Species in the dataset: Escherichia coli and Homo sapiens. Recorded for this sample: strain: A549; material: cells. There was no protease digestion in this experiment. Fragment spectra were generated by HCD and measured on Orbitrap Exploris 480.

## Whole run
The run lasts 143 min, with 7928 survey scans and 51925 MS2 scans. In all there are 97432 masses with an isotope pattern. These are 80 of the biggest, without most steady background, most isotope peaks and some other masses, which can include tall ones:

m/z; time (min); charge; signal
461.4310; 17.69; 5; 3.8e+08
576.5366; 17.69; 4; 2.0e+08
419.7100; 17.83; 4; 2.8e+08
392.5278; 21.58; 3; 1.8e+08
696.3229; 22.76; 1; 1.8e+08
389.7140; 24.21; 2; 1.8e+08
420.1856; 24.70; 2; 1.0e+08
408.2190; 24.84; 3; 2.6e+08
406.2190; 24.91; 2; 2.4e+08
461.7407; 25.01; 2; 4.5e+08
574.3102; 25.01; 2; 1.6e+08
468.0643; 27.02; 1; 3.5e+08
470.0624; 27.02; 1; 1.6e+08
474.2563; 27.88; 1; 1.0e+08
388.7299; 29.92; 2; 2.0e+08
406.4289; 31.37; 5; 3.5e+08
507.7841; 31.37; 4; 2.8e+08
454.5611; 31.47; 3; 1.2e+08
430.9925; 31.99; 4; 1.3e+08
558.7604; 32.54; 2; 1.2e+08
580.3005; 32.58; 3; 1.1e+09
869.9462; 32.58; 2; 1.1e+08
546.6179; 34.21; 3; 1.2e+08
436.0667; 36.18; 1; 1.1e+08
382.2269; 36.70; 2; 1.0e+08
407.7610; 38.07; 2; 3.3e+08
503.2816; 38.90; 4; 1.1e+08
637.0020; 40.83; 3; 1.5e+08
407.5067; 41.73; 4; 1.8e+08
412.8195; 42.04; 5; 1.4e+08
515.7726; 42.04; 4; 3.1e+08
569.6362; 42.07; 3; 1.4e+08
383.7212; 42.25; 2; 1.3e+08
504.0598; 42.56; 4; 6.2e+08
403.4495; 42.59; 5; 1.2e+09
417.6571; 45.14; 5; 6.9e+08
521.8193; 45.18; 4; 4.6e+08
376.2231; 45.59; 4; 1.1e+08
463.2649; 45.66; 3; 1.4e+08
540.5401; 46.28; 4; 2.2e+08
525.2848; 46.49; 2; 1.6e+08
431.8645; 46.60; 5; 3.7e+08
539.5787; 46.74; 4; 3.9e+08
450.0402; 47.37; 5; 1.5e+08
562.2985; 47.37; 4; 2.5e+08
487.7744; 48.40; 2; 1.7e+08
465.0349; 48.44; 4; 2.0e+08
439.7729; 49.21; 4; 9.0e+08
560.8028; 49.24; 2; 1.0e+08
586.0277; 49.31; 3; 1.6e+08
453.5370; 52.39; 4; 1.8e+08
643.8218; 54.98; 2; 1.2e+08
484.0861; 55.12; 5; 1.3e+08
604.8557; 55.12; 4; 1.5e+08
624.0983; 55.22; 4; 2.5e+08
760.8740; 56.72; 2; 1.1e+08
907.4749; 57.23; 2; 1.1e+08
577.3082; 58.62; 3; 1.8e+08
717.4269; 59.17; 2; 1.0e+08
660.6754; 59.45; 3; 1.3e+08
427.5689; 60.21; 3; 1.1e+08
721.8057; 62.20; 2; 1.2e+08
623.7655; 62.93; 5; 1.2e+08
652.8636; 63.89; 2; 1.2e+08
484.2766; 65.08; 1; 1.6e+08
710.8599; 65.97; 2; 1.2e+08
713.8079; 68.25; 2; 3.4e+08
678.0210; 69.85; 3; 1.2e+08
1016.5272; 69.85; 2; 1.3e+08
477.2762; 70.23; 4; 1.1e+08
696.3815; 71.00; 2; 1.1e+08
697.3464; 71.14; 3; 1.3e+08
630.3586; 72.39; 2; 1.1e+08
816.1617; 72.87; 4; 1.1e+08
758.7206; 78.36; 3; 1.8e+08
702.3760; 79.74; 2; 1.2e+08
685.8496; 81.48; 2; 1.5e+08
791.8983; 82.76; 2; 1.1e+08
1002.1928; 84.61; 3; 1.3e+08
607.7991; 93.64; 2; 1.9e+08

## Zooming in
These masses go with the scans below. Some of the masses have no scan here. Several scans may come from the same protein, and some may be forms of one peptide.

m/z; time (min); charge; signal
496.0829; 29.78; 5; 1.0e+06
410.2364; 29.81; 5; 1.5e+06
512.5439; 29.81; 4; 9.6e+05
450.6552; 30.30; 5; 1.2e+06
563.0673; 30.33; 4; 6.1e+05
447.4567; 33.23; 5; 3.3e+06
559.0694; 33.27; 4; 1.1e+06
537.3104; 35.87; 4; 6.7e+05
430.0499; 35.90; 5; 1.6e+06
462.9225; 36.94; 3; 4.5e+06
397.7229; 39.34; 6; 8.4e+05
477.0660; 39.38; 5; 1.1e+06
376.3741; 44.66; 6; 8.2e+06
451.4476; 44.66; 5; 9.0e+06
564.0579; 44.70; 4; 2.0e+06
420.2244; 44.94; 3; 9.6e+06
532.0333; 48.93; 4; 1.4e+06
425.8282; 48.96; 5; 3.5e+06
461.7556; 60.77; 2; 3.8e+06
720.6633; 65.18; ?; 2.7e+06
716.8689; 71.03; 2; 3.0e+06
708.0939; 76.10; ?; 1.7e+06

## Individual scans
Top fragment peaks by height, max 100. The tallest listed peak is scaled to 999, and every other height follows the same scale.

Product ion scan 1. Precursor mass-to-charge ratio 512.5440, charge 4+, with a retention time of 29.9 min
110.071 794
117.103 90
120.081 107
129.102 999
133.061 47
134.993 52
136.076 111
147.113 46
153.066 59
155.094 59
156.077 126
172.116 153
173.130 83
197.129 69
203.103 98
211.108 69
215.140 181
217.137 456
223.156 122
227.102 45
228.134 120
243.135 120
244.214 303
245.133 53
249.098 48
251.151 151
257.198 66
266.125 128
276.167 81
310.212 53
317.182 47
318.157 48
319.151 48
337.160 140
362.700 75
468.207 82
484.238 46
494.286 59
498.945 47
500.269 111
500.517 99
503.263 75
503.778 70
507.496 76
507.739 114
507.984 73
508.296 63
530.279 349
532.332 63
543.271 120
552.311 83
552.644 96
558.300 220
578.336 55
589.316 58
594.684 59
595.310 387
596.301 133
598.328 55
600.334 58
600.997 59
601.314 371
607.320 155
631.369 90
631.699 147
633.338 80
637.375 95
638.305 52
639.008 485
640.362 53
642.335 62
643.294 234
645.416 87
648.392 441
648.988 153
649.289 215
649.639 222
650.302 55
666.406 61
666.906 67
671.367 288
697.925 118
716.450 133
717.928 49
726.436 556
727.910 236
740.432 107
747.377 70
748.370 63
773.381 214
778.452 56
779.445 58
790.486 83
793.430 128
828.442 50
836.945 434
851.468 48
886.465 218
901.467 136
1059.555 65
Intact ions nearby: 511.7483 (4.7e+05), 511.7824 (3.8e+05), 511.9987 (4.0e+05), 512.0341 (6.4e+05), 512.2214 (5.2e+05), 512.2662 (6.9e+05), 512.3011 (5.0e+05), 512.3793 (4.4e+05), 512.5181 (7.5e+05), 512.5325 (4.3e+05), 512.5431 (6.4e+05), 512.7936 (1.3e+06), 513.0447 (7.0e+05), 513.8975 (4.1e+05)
Top hit: HQAMKGVGTRHKALIRIM (confidence 99%)
Source protein: Annexin A1 (ANXA1, P04083)
Fragment matches: immonium H = 110.071, y2-H2O+ = 245.133, b2-NH3+ = 249.098, b2+ = 266.125, b6-H2O++ = 318.157, b3-H2O+ = 319.151, b3+ = 337.160, b4+ = 468.207, y4+ = 532.332, y16+++ = 594.684, b5+ = 596.301, y17+++ = 637.375, y5+ = 645.416, y11++ = 648.392, y12++ = 697.925, y6+ = 716.450, y13-NH3++ = 717.928, y13++ = 726.436, y14++ = 790.486

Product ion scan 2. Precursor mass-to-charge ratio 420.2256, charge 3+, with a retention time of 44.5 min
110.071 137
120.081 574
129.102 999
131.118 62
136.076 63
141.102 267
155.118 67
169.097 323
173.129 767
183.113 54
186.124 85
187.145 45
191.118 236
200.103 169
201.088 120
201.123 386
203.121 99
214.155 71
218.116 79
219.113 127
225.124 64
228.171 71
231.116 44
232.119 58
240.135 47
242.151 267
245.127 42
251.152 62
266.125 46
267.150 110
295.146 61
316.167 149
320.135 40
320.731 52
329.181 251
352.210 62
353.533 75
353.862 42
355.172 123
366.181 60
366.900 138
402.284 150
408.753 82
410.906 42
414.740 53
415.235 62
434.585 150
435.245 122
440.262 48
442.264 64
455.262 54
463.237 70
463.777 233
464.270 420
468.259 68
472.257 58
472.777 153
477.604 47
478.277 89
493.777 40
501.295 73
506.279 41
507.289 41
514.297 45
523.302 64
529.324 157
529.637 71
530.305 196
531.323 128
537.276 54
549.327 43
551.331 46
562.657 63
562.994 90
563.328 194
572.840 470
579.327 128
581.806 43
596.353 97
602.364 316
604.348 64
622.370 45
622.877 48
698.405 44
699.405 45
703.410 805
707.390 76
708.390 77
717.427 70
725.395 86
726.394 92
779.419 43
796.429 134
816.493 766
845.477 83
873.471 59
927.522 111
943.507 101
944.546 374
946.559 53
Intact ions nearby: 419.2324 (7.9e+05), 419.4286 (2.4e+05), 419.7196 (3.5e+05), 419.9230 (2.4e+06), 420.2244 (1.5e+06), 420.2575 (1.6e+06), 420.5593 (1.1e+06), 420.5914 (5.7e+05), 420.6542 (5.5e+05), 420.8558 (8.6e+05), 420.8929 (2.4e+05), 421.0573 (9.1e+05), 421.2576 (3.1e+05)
Top hit: PAFFAEKLHQA (confidence 99%)
Source protein: Annexin A1 (ANXA1, P04083)
Fragment matches: immonium H = 110.071, immonium F = 120.081, a2+ = 141.102, b2+ = 169.097, y2-H2O+ = 200.103, y2-NH3+ = 201.088, y2+ = 218.116, b3+ = 316.167, y3+ = 355.172, b4+ = 463.237, y4+ = 468.259, y8++ = 472.257, y9-NH3++ = 537.276, y5-NH3+ = 579.327, y5+ = 596.353, y6-H2O+ = 707.390, y6+ = 725.395, y7-NH3+ = 779.419, y7+ = 796.429, y8+ = 943.507
Probable second peptide in the scan: ISLQLTAEKRV, 3+, precursor 419.92. Ions: b2+ = 201.123, y3+ = 402.284, y4+ = 531.323, y5+ = 602.364, y6+ = 703.410, y7+ = 816.493

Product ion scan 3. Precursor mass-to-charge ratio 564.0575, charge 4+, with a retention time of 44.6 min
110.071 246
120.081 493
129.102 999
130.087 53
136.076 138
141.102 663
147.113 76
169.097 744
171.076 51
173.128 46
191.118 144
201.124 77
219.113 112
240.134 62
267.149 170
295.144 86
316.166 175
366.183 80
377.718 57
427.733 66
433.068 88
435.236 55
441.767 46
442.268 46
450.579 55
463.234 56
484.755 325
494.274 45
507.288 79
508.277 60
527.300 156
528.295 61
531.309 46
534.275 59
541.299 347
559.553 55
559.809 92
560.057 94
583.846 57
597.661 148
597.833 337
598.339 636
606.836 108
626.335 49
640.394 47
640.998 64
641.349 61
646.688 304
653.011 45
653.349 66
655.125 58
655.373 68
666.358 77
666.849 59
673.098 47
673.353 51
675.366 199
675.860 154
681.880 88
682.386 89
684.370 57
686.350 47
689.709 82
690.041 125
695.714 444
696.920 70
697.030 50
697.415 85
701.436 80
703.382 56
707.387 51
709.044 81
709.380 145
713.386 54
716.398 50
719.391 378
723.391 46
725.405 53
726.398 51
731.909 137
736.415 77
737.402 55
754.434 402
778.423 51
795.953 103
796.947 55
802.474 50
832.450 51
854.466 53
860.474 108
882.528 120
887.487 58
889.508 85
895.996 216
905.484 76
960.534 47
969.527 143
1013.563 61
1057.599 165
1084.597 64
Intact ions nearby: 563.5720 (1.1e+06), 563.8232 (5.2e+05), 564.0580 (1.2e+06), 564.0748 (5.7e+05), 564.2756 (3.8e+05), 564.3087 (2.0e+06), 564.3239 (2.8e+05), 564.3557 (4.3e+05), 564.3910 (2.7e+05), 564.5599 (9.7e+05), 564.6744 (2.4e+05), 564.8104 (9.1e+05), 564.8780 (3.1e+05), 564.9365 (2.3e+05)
Relative to scan 2, the neutral mass is about 994.55 Da heavier. The peaks in common include that scan's b2+, b3+ and b4+. Moved by the same mass, divided by the ion's charge: that scan's y8++ to 969.527 (y17++ here).
Top hit: PAFFAEKLHQAMKGVGTRHK (confidence 99%)
Source protein: Annexin A1 (ANXA1, P04083)
Fragment matches: immonium H = 110.071, immonium F = 120.081, y1-H2O+ = 129.102, y1-NH3+ = 130.087, a2+ = 141.102, y1+ = 147.113, b2+ = 169.097, internal AF-CO = 191.118, internal AF = 219.113, y2-NH3+ = 267.149, internal FF = 295.144, b3+ = 316.166, internal AFF = 366.183, y7++ = 377.718, a4+ = 435.236, y8++ = 441.767, internal AEKL = 442.268, y12+++ = 450.579, b4+ = 463.234, y9++ = 507.288, b5+ = 534.275, p-H2O++++ = 559.553, y16+++ = 597.661, y11-H2O++ = 597.833, y5+ = 598.339, y11++ = 606.836, y17+++ = 646.688, y12-H2O++ = 666.358, y12-NH3++ = 666.849, y12++ = 675.366, b12++ = 686.350, y18+++ = 695.714, y6+ = 697.415, y19+++ = 719.391, y13-NH3++ = 723.391, y13++ = 731.909, y7-H2O+ = 736.415, y7-NH3+ = 737.402, y7+ = 754.434, y14++ = 795.953, y15++ = 860.474, y8+ = 882.528, y16-NH3++ = 887.487, y16++ = 895.996, y17-H2O++ = 960.534, y17++ = 969.527, y9+ = 1013.563, y10+ = 1084.597
Probable second peptide in the scan: RDGRGALQNIIPASTGAAKAVGK, 4+, precursor 563.57. Ions: y8+ = 701.436, b7+ = 726.398, y9+ = 802.474, b8+ = 854.466, y10+ = 889.508, y12+ = 1057.599

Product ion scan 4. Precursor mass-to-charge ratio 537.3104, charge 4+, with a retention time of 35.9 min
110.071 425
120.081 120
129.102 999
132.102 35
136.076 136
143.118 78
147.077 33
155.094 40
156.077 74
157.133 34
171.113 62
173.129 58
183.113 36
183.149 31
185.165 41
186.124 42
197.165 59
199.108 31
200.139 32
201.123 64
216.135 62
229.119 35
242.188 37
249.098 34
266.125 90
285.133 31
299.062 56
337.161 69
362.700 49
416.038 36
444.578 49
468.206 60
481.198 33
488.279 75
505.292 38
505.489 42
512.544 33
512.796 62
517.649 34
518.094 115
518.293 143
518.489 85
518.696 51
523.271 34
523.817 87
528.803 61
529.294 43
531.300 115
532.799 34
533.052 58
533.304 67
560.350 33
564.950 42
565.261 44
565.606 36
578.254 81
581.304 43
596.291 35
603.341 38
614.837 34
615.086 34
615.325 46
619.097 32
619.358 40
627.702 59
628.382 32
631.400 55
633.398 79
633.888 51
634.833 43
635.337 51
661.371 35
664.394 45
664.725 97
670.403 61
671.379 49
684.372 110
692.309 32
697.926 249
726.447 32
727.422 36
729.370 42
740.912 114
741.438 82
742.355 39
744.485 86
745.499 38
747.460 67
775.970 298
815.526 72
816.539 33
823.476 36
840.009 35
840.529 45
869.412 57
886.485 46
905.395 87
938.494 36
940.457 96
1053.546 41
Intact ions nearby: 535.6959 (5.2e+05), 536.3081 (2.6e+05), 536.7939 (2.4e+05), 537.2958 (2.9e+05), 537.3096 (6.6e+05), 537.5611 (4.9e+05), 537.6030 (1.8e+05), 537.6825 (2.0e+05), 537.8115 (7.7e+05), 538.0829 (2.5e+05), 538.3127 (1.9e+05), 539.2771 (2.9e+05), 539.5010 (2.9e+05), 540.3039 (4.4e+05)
Relative to scan 1, the neutral mass is about 99.07 Da heavier. Recurring here: scan 1's b2+, b3+, b4+ and b5+. Shifted by that mass, divided by the ion's charge: scan 1's y4+ to 631.400 (y5+ here), y5+ to 744.485 (y6+ here), y6+ to 815.526 (y7+ here), y11++ to 697.926 (y12++ here), y12++ to 747.460 (y13++ here).
Top hit: HQAMKGVGTRHKALIRIMV (confidence 99%)
Source protein: Annexin A1 (ANXA1, P04083)
Fragment matches: immonium H = 110.071, b2-NH3+ = 249.098, b2+ = 266.125, b3+ = 337.161, b12+++ = 444.578, b4+ = 468.206, y14+++ = 517.649, p-H2O++++ = 532.799, p-NH3++++ = 533.052, p-NH3++++ M+1 = 533.304, y15+++ = 560.350, b5+ = 596.291, y17+++ = 627.702, y5+ = 631.400, y18+++ = 670.403, y12++ = 697.926, y6+ = 744.485, y13++ = 747.460, y14++ = 775.970, y7+ = 815.526, y15++ = 840.009

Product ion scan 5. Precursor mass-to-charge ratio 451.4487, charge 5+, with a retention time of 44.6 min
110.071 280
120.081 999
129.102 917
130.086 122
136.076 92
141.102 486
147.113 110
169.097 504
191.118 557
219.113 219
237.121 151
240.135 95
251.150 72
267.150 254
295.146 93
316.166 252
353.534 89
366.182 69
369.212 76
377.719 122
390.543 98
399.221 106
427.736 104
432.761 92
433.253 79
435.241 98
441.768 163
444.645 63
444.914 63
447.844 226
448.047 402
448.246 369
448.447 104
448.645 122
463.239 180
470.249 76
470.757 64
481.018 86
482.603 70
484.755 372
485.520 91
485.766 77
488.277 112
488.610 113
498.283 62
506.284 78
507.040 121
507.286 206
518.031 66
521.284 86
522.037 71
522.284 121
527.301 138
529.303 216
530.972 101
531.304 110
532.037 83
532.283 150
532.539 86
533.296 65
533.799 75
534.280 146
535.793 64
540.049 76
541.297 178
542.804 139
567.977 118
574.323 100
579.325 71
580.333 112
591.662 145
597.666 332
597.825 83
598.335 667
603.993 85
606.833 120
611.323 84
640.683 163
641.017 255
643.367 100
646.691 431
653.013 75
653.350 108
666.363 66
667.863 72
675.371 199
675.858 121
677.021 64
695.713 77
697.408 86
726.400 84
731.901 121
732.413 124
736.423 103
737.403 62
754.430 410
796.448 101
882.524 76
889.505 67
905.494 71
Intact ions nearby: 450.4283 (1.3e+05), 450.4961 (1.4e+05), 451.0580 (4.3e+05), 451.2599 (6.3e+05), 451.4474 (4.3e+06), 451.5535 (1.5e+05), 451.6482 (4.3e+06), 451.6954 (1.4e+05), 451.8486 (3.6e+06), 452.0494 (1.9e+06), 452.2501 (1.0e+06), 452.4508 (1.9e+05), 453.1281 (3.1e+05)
Same neutral mass as scan 3, in a different charge state and at about the same time. Shared peaks include that scan's y8++, y9++, y11++, y12++, y13++, y16+++, y17+++ and y18+++.
Top hit: PAFFAEKLHQAMKGVGTRHK (confidence 99%)
Source protein: Annexin A1 (ANXA1, P04083)
Fragment matches: immonium H = 110.071, immonium F = 120.081, y1-H2O+ = 129.102, y1-NH3+ = 130.086, a2+ = 141.102, y1+ = 147.113, b2+ = 169.097, internal AF-CO = 191.118, internal AF = 219.113, internal LH = 251.150, y2-NH3+ = 267.150, internal FF = 295.146, b3+ = 316.166, internal AFF = 366.182, y7-NH3++ = 369.212, y7++ = 377.719, b10+++ = 390.543, y8-H2O++ = 432.761, y8-NH3++ = 433.253, a4+ = 435.241, y8++ = 441.768, p-H2O^5 = 447.844, p-NH3^5 = 448.047, p-NH3^5 M+1 = 448.246, p-NH3^5 M+2 = 448.447, p-NH3^5 M+3 = 448.645, b4+ = 463.239, y13+++ = 488.277, y13+++ M+1 = 488.610, y9-H2O++ = 498.283, y9++ = 507.286, b9++ = 521.284, y14+++ = 530.972, y14+++ M+1 = 531.304, y10-H2O++ = 533.799, b5+ = 534.280, y10++ = 542.804, y5-H2O+ = 580.333, y16+++ = 597.666, y11-H2O++ = 597.825, y5+ = 598.335, y11++ = 606.833, y17+++ = 646.691, y12-H2O++ = 666.363, y12++ = 675.371, y18+++ = 695.713, y6+ = 697.408, y13++ = 731.901, y7-H2O+ = 736.423, y7-NH3+ = 737.403, y7+ = 754.430, y8+ = 882.524

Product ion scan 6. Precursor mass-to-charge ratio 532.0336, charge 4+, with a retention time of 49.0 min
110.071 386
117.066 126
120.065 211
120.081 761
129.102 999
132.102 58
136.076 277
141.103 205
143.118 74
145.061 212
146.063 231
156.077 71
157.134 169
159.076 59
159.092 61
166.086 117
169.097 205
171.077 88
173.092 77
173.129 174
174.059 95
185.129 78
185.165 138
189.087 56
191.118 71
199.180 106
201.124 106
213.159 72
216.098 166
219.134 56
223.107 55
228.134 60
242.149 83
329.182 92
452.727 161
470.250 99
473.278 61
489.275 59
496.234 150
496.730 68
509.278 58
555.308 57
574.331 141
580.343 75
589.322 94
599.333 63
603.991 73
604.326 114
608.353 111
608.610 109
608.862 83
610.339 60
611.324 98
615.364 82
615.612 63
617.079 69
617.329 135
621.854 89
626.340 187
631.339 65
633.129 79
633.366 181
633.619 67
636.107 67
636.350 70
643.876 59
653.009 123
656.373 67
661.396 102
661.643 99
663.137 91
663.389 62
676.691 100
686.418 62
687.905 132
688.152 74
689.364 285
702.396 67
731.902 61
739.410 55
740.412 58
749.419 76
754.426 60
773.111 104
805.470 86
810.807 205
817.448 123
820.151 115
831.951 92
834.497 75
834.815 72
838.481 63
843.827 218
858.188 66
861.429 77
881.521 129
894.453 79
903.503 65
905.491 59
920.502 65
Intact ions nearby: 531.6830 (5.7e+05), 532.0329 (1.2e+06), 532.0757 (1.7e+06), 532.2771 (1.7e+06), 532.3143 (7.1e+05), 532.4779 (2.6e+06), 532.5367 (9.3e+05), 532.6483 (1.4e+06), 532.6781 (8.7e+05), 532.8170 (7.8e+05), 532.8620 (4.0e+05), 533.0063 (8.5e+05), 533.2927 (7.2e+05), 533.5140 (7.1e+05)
Compared with scan 3, this peptide measures about 128.10 Da lighter. The peaks in common include that scan's b2+. Moved by the same mass, divided by the ion's charge: scan 3's y5+ to 470.250 (y4+ here), y7+ to 626.340 (y6+ here), y8+ to 754.426 (y7+ here), y12++ to 611.324 (y11++ here), y14++ to 731.902 (y13++ here).
Top hit: PAFFAEKLHQAMKGVGTRH (confidence 99%)
Source protein: Annexin A1 (ANXA1, P04083)
Fragment matches: immonium H = 110.071, immonium F = 120.081, a2+ = 141.103, y1+ = 156.077, b2+ = 169.097, internal AEK = 329.182, y4+ = 470.250, y16+++ = 603.991, y16+++ M+1 = 604.326, y11++ = 611.324, y6+ = 626.340, y17+++ = 653.009, y18+++ = 676.691, y13++ = 731.902, y7+ = 754.426, y15++ = 831.951, y16++ = 905.491

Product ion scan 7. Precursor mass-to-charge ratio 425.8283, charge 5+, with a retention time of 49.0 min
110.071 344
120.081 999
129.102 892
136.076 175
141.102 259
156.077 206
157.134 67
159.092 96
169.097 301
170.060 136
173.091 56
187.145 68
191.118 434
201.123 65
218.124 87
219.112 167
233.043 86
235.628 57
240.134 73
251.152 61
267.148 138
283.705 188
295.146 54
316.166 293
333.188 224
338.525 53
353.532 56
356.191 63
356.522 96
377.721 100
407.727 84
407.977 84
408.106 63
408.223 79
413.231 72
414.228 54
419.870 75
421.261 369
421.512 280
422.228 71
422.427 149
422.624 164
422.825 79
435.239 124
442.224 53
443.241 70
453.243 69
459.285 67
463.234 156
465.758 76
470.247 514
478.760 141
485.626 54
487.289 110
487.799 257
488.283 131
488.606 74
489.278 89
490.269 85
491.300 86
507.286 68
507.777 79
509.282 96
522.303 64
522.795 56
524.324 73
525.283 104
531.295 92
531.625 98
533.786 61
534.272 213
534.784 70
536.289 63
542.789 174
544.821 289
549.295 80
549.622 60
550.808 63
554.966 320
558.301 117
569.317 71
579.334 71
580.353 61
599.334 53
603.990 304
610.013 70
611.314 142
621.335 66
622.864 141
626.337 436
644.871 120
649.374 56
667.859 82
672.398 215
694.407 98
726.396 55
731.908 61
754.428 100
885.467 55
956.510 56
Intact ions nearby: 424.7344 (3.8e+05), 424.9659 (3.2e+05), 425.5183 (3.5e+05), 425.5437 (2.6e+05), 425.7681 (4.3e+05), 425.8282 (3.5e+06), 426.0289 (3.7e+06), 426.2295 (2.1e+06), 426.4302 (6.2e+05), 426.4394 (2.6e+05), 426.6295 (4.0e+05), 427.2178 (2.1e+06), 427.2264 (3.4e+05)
Same neutral mass as scan 6, at another charge and at about the same time. Shared peaks include scan 6's b2+, y1+, y4+, y6+, y7+, y11++, y13++ and y16+++.
Top hit: PAFFAEKLHQAMKGVGTRH (confidence 99%)
Source protein: Annexin A1 (ANXA1, P04083)
Fragment matches: immonium H = 110.071, immonium F = 120.081, a2+ = 141.102, y1+ = 156.077, b2+ = 169.097, internal AF-CO = 191.118, internal AF = 219.112, y4++ = 235.628, internal LH = 251.152, internal FF-CO = 267.148, internal FF = 295.146, b3+ = 316.166, y7++ = 377.721, y3+ = 413.231, p-H2O^5 = 422.228, p-NH3^5 = 422.427, p-NH3^5 M+1 = 422.624, p-NH3^5 M+2 = 422.825, a4+ = 435.239, y8++ = 443.241, b4+ = 463.234, y4+ = 470.247, y9++ = 478.760, y14+++ = 531.295, y14+++ M+1 = 531.625, y10-H2O++ = 533.786, b5+ = 534.272, y10++ = 542.789, y15+++ = 554.966, y5+ = 569.317, y16+++ = 603.990, y11++ = 611.314, y6+ = 626.337, y12++ = 667.859, y13++ = 731.908, y7+ = 754.428, y8+ = 885.467, y9+ = 956.510

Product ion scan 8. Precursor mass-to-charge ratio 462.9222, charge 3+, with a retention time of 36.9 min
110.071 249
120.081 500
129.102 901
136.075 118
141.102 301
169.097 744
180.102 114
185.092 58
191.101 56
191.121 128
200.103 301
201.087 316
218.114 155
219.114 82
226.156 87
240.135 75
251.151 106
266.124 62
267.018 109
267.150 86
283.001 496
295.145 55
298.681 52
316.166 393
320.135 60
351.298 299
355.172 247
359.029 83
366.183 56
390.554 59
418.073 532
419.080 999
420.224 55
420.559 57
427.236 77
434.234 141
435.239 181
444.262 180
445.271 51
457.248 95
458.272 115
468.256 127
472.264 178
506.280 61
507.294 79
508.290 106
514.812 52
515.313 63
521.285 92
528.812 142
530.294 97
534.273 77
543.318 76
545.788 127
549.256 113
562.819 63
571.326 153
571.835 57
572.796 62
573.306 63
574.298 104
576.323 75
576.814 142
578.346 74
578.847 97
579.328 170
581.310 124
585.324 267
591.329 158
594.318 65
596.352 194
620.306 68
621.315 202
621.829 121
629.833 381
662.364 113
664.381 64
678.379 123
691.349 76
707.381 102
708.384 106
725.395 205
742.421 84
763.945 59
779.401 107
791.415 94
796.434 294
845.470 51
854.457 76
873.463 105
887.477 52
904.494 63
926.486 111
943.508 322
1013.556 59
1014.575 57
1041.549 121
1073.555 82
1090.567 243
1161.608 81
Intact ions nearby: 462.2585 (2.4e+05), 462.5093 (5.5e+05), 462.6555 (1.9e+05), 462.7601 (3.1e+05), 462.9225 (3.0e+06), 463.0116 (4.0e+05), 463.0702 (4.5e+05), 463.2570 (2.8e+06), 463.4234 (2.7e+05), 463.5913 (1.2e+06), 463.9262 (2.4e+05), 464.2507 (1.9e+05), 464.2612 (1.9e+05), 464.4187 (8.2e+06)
Compared with scan 2, the neutral mass is about 128.09 Da heavier. Shared peaks include that scan's y2+, y3+, y4+, y5+, y6+, y7+ and y8+. Moved by the same mass: that scan's b3+ to 444.262 (b4+ here), b4+ to 591.329 (b5+ here).
Top hit: KPAFFAEKLHQA (confidence 99%)
Source protein: Annexin A1 (ANXA1, P04083)
Fragment matches: immonium H = 110.071, immonium F = 120.081, y2-H2O+ = 200.103, y2-NH3+ = 201.087, y2+ = 218.114, b2+ = 226.156, y5++ = 298.681, internal PAF = 316.166, y3+ = 355.172, internal AFF = 366.183, y11+++ = 420.224, y11+++ M+1 = 420.559, b4-NH3+ = 427.236, b4+ = 444.262, p-NH3+++ = 457.248, y4+ = 468.256, b9-NH3++ = 508.290, internal PAFFA = 534.273, y9++ = 545.788, y10-NH3++ = 572.796, b5-NH3+ = 574.298, b10-H2O++ = 576.323, b10-NH3++ = 576.814, y5-NH3+ = 579.328, y10++ = 581.310, b10++ = 585.324, b5+ = 591.329, y5+ = 596.352, y11-NH3++ = 621.315, y11++ = 629.833, b6+ = 662.364, y6-H2O+ = 707.381, y6+ = 725.395, y7-NH3+ = 779.401, b7+ = 791.415, y7+ = 796.434, y8-NH3+ = 926.486, y8+ = 943.508, b9-H2O+ = 1014.575, y9-NH3+ = 1073.555, y9+ = 1090.567, y10+ = 1161.608

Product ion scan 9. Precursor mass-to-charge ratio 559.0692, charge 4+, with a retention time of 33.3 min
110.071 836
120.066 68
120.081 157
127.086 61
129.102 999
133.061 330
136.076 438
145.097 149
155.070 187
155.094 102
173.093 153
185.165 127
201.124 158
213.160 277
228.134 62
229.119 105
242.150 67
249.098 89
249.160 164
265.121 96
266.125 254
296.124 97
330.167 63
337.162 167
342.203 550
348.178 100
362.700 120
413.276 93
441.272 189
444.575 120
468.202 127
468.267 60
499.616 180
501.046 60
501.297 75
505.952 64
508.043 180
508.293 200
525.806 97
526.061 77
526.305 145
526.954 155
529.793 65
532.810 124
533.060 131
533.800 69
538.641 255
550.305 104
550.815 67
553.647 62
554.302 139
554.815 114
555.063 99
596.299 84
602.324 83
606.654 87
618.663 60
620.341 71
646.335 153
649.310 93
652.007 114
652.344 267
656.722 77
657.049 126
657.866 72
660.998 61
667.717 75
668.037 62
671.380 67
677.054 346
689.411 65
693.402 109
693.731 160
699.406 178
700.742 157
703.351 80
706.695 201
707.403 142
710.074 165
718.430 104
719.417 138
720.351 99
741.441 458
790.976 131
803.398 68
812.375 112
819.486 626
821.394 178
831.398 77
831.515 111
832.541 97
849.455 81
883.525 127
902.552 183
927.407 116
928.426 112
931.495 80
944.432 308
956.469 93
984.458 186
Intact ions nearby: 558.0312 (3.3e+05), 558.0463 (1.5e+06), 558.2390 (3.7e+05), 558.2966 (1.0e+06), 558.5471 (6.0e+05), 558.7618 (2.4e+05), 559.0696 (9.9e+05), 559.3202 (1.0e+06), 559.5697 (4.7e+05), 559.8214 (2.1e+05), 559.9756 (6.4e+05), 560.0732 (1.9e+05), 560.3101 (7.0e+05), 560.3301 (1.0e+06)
Against scan 4, the neutral mass is about 87.04 Da heavier. Recurring here: scan 4's b2+, b3+, b4+, b5+ and b12+++. Moved by the same mass, divided by the ion's charge: scan 4's y5+ to 718.430 (y6+ here), y6+ to 831.515 (y7+ here), y7+ to 902.552 (y8+ here), y12++ to 741.441 (y13++ here), y13++ to 790.976 (y14++ here).
Top hit: HQAMKGVGTRHKALIRIMVS (confidence 99%)
Source protein: Annexin A1 (ANXA1, P04083)
Fragment matches: immonium H = 110.071, b2-NH3+ = 249.098, b2+ = 266.125, b3+ = 337.162, b12+++ = 444.575, b4+ = 468.202, b14+++ = 505.952, p-NH3++++ = 554.815, p-NH3++++ M+1 = 555.063, b5+ = 596.299, y18+++ = 656.722, b18+++ = 677.054, y19+++ = 699.406, b19+++ = 710.074, y6+ = 718.430, y13++ = 741.441, y14++ = 790.976, y15++ = 819.486, y7+ = 831.515, y16++ = 883.525, y8+ = 902.552

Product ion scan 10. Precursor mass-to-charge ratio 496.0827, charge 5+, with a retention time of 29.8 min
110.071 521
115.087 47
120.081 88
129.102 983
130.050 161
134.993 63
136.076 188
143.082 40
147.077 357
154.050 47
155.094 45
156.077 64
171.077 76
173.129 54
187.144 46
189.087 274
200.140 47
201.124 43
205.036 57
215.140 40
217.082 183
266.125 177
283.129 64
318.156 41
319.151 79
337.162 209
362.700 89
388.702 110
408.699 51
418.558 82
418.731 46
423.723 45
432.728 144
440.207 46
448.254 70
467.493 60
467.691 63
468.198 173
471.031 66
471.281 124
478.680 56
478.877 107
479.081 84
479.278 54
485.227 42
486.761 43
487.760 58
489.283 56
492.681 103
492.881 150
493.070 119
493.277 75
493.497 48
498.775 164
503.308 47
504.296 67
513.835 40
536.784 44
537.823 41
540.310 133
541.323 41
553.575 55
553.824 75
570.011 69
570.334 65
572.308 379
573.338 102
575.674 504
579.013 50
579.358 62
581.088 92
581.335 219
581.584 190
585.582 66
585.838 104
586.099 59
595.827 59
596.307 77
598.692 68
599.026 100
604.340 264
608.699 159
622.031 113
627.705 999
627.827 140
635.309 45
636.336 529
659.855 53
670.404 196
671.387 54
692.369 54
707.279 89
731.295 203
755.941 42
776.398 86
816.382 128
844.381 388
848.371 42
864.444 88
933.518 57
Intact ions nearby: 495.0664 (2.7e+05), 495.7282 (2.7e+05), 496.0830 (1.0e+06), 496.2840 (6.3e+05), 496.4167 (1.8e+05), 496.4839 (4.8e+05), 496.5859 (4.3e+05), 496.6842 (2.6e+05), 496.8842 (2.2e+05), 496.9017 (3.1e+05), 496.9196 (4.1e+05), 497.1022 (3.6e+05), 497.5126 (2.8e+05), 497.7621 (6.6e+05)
Relative to scan 9, the neutral mass is about 243.13 Da heavier. The peaks in common include that scan's b2+, b3+, b4+ and b5+.
Top hit: HQAMKGVGTRHKALIRIMVSRS (confidence 90%)
Source protein: Annexin A1 (ANXA1, P04083)
Fragment matches: immonium H = 110.071, b2+ = 266.125, b6-H2O++ = 318.156, b3-H2O+ = 319.151, b3+ = 337.162, a4+ = 440.207, y4+ = 448.254, b4+ = 468.198, p-NH3^5 = 492.681, p-NH3^5 M+1 = 492.881, y9++ = 537.823, y10++ = 573.338, y15+++ = 575.674, b5+ = 596.307, y16+++ = 608.699, y17+++ = 627.705, b6-H2O+ = 635.309, y18+++ = 670.404, y6+ = 692.369

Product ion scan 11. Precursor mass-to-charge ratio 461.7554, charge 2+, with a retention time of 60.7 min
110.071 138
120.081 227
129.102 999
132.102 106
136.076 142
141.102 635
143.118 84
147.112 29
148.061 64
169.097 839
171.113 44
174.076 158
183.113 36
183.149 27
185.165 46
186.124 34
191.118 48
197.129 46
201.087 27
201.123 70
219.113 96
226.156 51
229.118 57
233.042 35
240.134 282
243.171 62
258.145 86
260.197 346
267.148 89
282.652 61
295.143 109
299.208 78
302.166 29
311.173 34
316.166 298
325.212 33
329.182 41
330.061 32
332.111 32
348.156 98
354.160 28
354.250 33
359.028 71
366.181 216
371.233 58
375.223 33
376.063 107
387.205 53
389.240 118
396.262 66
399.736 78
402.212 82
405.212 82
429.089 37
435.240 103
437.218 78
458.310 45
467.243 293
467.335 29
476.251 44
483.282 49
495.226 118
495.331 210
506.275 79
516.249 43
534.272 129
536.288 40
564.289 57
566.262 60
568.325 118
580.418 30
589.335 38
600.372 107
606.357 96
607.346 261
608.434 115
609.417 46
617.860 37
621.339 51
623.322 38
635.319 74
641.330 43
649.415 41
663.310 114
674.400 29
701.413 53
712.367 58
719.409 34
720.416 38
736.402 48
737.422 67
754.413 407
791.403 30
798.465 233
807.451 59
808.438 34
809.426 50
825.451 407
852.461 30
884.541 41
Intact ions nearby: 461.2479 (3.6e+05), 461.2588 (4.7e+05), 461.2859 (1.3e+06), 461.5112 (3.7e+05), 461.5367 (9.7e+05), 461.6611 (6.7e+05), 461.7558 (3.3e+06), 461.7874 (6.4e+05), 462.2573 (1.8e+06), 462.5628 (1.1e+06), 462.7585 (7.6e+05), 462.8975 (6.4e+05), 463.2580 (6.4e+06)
Against scan 2, this peptide measures about 336.16 Da lighter. Shared peaks include scan 2's b2+ and b3+. Shifted by that mass: that scan's y4+ to 132.102 (y1+ here), y5+ to 260.197 (y2+ here), y6+ to 389.240 (y3+ here), y8+ to 607.346 (y5+ here).
Top hit: PAFFAEKL (confidence 99%)
Source protein: Annexin A1 (ANXA1, P04083)
Fragment matches: immonium F = 120.081, y1+ = 132.102, a2+ = 141.102, b2+ = 169.097, y2-NH3+ = 243.171, y2+ = 260.197, internal AEK-H2O = 311.173, b3+ = 316.166, internal AEK = 329.182, internal FAE = 348.156, internal AFF = 366.181, y3-H2O+ = 371.233, b7-H2O++ = 387.205, y3+ = 389.240, internal AFFA = 437.218, internal FAEK = 476.251, internal FFAE = 495.226, a5+ = 506.275, b5+ = 534.272, y5-H2O+ = 589.335, y5+ = 607.346, a6+ = 635.319, b6+ = 663.310, y6-H2O+ = 736.402, y6+ = 754.413, b7+ = 791.403, y7+ = 825.451
Probable second peptide in the scan: KGIPVLVGLLDHPKKEV, 4+, precursor 461.29. Ions: b2+ = 186.124, b3+ = 299.208, y3+ = 375.223, b4+ = 396.262, b5+ = 495.331, y5+ = 600.372, y7+ = 852.461

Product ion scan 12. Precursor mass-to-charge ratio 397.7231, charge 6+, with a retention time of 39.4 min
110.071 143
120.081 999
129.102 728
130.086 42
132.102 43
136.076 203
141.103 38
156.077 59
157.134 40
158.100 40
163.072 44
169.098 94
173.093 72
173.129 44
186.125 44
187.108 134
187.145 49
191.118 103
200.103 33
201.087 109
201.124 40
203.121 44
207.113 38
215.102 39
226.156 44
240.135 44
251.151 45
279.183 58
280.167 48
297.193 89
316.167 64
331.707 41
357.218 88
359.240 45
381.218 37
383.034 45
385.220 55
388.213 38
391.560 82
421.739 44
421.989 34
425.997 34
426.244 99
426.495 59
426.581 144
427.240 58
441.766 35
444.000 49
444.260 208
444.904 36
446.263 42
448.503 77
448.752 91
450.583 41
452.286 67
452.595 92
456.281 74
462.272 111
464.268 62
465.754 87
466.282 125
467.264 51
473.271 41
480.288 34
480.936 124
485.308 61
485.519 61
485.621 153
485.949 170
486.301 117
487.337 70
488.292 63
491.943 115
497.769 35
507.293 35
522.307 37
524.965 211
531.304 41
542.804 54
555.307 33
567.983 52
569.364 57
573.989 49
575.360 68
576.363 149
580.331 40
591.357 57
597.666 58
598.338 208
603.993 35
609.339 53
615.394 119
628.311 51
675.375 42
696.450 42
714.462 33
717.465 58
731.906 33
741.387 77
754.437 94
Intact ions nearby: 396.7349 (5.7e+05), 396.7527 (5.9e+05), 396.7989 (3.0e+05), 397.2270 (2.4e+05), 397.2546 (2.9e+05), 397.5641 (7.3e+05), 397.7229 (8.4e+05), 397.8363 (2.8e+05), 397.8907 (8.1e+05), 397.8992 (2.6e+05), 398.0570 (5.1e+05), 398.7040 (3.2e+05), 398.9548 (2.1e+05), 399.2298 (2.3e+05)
Relative to scan 5, this peptide measures about 128.09 Da heavier. Recurring here: that scan's y5+, y7+, y8++, y9++, y10++, y12++, y13++ and y16+++. Moved by the same mass: that scan's b2+ to 297.193 (b3+ here), b3+ to 444.260 (b4+ here).
Top hit: KPAFFAEKLHQAMKGVGTRHK (confidence 99%)
Source protein: Annexin A1 (ANXA1, P04083)
Fragment matches: immonium H = 110.071, immonium F = 120.081, y1-H2O+ = 129.102, y1-NH3+ = 130.086, b2+ = 226.156, b3-H2O+ = 279.183, b3-NH3+ = 280.167, b3+ = 297.193, internal PAF = 316.167, b4-H2O+ = 426.244, b4-NH3+ = 427.240, y8++ = 441.766, b4+ = 444.260, y12+++ = 450.583, y9++ = 507.293, y10++ = 542.804, y15+++ = 573.989, y5-H2O+ = 580.331, y16+++ = 597.666, y5+ = 598.338, y12++ = 675.375, y13++ = 731.906, b13-H2O++ = 741.387, y7+ = 754.437

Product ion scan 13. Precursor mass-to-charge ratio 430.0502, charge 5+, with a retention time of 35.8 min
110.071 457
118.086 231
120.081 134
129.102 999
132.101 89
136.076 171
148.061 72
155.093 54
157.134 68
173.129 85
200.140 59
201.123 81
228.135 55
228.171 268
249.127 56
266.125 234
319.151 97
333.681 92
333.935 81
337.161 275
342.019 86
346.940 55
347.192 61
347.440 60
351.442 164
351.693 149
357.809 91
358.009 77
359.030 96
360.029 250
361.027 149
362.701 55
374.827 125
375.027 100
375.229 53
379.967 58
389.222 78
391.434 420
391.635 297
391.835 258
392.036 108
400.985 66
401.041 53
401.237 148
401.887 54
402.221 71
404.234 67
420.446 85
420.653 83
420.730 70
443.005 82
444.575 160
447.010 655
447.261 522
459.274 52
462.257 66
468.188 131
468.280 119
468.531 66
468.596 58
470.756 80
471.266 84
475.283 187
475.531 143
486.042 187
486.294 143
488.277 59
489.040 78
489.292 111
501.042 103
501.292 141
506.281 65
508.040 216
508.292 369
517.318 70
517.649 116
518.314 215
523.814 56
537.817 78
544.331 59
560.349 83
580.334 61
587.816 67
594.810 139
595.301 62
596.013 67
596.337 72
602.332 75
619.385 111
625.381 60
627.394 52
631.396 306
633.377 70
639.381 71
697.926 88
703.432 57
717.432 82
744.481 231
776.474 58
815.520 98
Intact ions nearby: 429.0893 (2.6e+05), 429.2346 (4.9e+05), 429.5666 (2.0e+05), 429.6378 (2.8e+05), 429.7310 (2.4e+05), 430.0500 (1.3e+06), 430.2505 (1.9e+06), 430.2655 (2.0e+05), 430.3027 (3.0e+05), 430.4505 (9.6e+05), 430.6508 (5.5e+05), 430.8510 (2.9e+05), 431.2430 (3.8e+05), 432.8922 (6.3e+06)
The same neutral mass as scan 4, in a different charge state and at about the same time. The peaks in common include that scan's b3+, b12+++, y5+, y6+, y7+, y12++, y14+++ and y15+++.
Top hit: HQAMKGVGTRHKALIRIMV (confidence 99%)
Source protein: Annexin A1 (ANXA1, P04083)
Fragment matches: immonium H = 110.071, y1+ = 118.086, y2+ = 249.127, b2+ = 266.125, b3-H2O+ = 319.151, b3+ = 337.161, b12+++ = 444.575, y4-NH3+ = 501.292, y14+++ = 517.649, y4+ = 518.314, y15+++ = 560.349, y5+ = 631.396, b17+++ = 633.377, y12++ = 697.926, y6+ = 744.481, y7+ = 815.520

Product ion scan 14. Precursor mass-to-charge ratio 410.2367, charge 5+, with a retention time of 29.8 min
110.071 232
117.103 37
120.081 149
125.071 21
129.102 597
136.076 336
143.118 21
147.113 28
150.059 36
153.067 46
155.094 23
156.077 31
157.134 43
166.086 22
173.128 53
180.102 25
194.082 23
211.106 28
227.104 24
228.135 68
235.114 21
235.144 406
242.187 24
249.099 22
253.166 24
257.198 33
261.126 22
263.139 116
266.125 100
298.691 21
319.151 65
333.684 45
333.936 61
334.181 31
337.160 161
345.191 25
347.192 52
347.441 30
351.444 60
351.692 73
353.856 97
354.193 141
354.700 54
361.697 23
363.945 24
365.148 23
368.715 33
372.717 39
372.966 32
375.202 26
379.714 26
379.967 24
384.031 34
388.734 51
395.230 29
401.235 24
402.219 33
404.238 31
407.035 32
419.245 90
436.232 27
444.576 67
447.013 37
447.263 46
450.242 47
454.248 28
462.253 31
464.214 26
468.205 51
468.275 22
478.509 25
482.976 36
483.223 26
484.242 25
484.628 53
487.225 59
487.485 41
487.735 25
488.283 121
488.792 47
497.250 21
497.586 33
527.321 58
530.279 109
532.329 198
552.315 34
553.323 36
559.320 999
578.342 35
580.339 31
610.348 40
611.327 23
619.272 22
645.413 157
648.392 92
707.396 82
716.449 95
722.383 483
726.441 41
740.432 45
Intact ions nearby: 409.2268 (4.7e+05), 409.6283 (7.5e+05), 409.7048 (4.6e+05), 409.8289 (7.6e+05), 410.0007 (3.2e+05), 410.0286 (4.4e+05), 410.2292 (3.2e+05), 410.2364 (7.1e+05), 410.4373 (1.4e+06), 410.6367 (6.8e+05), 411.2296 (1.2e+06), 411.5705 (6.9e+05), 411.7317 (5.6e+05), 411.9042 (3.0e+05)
Same neutral mass as scan 1, in a different charge state and at about the same time. The peaks in common include scan 1's b2+, b3+, b4+, y4+, y5+, y6+, y11++ and y13++.
Top hit: HQAMKGVGTRHKALIRIM (confidence 99%)
Source protein: Annexin A1 (ANXA1, P04083)
Fragment matches: immonium H = 110.071, y1+ = 150.059, b2-NH3+ = 249.099, y2+ = 263.139, b2+ = 266.125, b3-H2O+ = 319.151, b3+ = 337.160, y3-H2O+ = 401.235, y3-NH3+ = 402.219, y3+ = 419.245, b12+++ = 444.576, b4+ = 468.205, y13+++ = 484.628, y14+++ = 527.321, y4+ = 532.329, y5+ = 645.413, y11++ = 648.392, y6+ = 716.449, y13++ = 726.441

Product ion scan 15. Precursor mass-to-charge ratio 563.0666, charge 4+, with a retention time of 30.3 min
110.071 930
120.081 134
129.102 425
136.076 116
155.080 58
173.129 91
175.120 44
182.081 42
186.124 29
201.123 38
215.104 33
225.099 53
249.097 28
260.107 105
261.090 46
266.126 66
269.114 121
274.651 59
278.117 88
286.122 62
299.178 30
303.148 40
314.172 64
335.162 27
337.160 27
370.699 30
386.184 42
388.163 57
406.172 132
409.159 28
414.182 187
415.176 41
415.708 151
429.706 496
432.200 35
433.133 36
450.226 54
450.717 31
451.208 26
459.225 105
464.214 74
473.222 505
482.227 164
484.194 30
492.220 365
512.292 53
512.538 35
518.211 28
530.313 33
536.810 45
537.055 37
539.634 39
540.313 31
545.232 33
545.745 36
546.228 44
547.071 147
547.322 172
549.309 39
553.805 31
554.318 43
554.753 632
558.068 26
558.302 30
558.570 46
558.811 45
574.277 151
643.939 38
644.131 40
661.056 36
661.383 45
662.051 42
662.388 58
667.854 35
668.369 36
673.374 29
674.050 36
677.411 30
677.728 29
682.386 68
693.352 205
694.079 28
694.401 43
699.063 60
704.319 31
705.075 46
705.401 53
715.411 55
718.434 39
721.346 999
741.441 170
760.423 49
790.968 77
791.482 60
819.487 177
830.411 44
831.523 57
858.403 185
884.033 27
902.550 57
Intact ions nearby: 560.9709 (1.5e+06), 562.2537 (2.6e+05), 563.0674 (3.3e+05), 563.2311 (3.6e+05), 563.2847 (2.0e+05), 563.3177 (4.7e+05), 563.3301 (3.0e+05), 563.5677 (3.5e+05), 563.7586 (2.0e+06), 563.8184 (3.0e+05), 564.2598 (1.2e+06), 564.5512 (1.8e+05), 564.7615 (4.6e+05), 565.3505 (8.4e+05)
Against scan 9, this peptide measures about 15.99 Da heavier. Recurring here: scan 9's b2+, b3+, y6+, y7+, y8+, y13++, y14++ and y15++. Moved by the same mass, divided by the ion's charge: that scan's b4+ to 484.194, b18+++ to 682.386, b19+++ to 715.411, y18+++ to 662.051.
Top hit: HQAM(+15.99)KGVGTRHKALIRIMVS (confidence 99%)
Source protein: Annexin A1 (ANXA1, P04083)
Fragment matches: immonium H = 110.071, b2-NH3+ = 249.097, b2+ = 266.126, b6++ = 335.162, b3+ = 337.160, b4+ = 484.194, p-CH4SO++++ = 547.071, p-CH4SO++++ M+1 = 547.322, p-H2O++++ = 558.570, p-NH3++++ = 558.811, y18+++ = 662.051, y18+++ M+1 = 662.388, b18+++ = 682.386, b19+++ = 715.411, y6+ = 718.434, y13++ = 741.441, y14++ = 790.968, y15++ = 819.487, y7+ = 831.523, y8+ = 902.550
Probable second peptide in the scan: RTGGMAFHSY, 2+, precursor 563.76. Ions: y1+ = 182.081, y2+ = 269.114, y3+ = 406.172, b6+ = 574.277, b7+ = 721.346, b8+ = 858.403

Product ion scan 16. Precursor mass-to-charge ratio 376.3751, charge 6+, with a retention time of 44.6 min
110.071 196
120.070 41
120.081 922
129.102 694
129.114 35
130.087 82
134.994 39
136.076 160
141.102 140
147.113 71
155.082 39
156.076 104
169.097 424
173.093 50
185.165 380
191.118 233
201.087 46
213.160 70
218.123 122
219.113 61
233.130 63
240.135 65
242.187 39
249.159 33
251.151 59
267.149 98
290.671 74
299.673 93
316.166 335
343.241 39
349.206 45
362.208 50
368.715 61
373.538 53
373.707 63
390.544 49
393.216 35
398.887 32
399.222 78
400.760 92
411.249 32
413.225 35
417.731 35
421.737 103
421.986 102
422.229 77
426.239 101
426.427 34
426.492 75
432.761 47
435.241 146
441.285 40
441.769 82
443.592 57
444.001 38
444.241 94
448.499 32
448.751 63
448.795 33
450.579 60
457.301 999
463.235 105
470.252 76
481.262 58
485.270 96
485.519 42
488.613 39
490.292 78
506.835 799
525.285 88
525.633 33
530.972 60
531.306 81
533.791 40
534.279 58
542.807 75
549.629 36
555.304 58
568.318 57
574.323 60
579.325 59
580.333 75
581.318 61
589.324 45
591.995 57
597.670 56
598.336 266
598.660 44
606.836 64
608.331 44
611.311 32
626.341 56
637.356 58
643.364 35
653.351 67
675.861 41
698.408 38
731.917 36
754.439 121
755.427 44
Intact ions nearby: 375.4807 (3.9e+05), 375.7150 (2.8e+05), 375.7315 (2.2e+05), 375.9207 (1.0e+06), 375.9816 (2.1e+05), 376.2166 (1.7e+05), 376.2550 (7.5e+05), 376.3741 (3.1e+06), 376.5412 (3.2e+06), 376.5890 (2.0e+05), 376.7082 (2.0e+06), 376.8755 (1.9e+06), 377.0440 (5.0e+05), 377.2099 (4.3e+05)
The same neutral mass as scan 5, at another charge and at about the same time. Recurring here: that scan's y5+, y7+, y8++, y10++, y11++, y13++, y14+++ and y16+++.
Top hit: PAFFAEKLHQAMKGVGTRHK (confidence 99%)
Source protein: Annexin A1 (ANXA1, P04083)
Fragment matches: immonium H = 110.071, immonium F = 120.081, y1-H2O+ = 129.102, immonium R = 129.114, y1-NH3+ = 130.087, a2+ = 141.102, y1+ = 147.113, b2+ = 169.097, y2-NH3+ = 267.149, y5-H2O++ = 290.671, y5++ = 299.673, b3+ = 316.166, y6++ = 349.206, y10+++ = 362.208, y7-H2O++ = 368.715, p-NH3^6 = 373.538, p-NH3^6 M+1 = 373.707, b10+++ = 390.544, y8-H2O++ = 432.761, a4+ = 435.241, y8++ = 441.769, b8-NH3++ = 444.241, y12+++ = 450.579, b4+ = 463.235, y14+++ = 530.972, y14+++ M+1 = 531.306, b5+ = 534.279, y10++ = 542.807, y5-H2O+ = 580.333, y5-NH3+ = 581.318, y16+++ = 597.670, y5+ = 598.336, y11++ = 606.836, y13++ = 731.917, y7+ = 754.439

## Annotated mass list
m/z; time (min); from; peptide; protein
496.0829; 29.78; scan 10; HQAMKGVGTRHKALIRIMVSRS; ANXA1
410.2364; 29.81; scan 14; HQAMKGVGTRHKALIRIM; ANXA1
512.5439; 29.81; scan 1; HQAMKGVGTRHKALIRIM; ANXA1
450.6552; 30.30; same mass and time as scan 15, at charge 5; HQAM(+15.99)KGVGTRHKALIRIMVS; ANXA1
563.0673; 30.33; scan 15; HQAM(+15.99)KGVGTRHKALIRIMVS; ANXA1
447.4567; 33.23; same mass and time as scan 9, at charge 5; HQAMKGVGTRHKALIRIMVS; ANXA1
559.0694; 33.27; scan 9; HQAMKGVGTRHKALIRIMVS; ANXA1
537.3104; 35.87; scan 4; HQAMKGVGTRHKALIRIMV; ANXA1
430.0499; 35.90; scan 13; HQAMKGVGTRHKALIRIMV; ANXA1
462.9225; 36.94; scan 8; KPAFFAEKLHQA; ANXA1
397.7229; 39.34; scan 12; KPAFFAEKLHQAMKGVGTRHK; ANXA1
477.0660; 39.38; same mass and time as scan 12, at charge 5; KPAFFAEKLHQAMKGVGTRHK; ANXA1
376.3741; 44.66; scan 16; PAFFAEKLHQAMKGVGTRHK; ANXA1
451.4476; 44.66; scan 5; PAFFAEKLHQAMKGVGTRHK; ANXA1
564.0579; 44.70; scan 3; PAFFAEKLHQAMKGVGTRHK; ANXA1
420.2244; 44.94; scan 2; PAFFAEKLHQA; ANXA1
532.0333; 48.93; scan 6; PAFFAEKLHQAMKGVGTRH; ANXA1
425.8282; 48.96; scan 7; PAFFAEKLHQAMKGVGTRH; ANXA1
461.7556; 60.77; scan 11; PAFFAEKL; ANXA1
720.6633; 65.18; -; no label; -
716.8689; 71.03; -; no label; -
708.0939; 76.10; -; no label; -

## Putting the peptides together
- Scans 1, 2, 3, 4, 5, 6, 7, 8, 9, 10, 11, 12, 13, 14, 15 and 16: 10 peptides of Annexin A1 (ANXA1, P04083). These scans cover residues 274-304 of its 346 residues.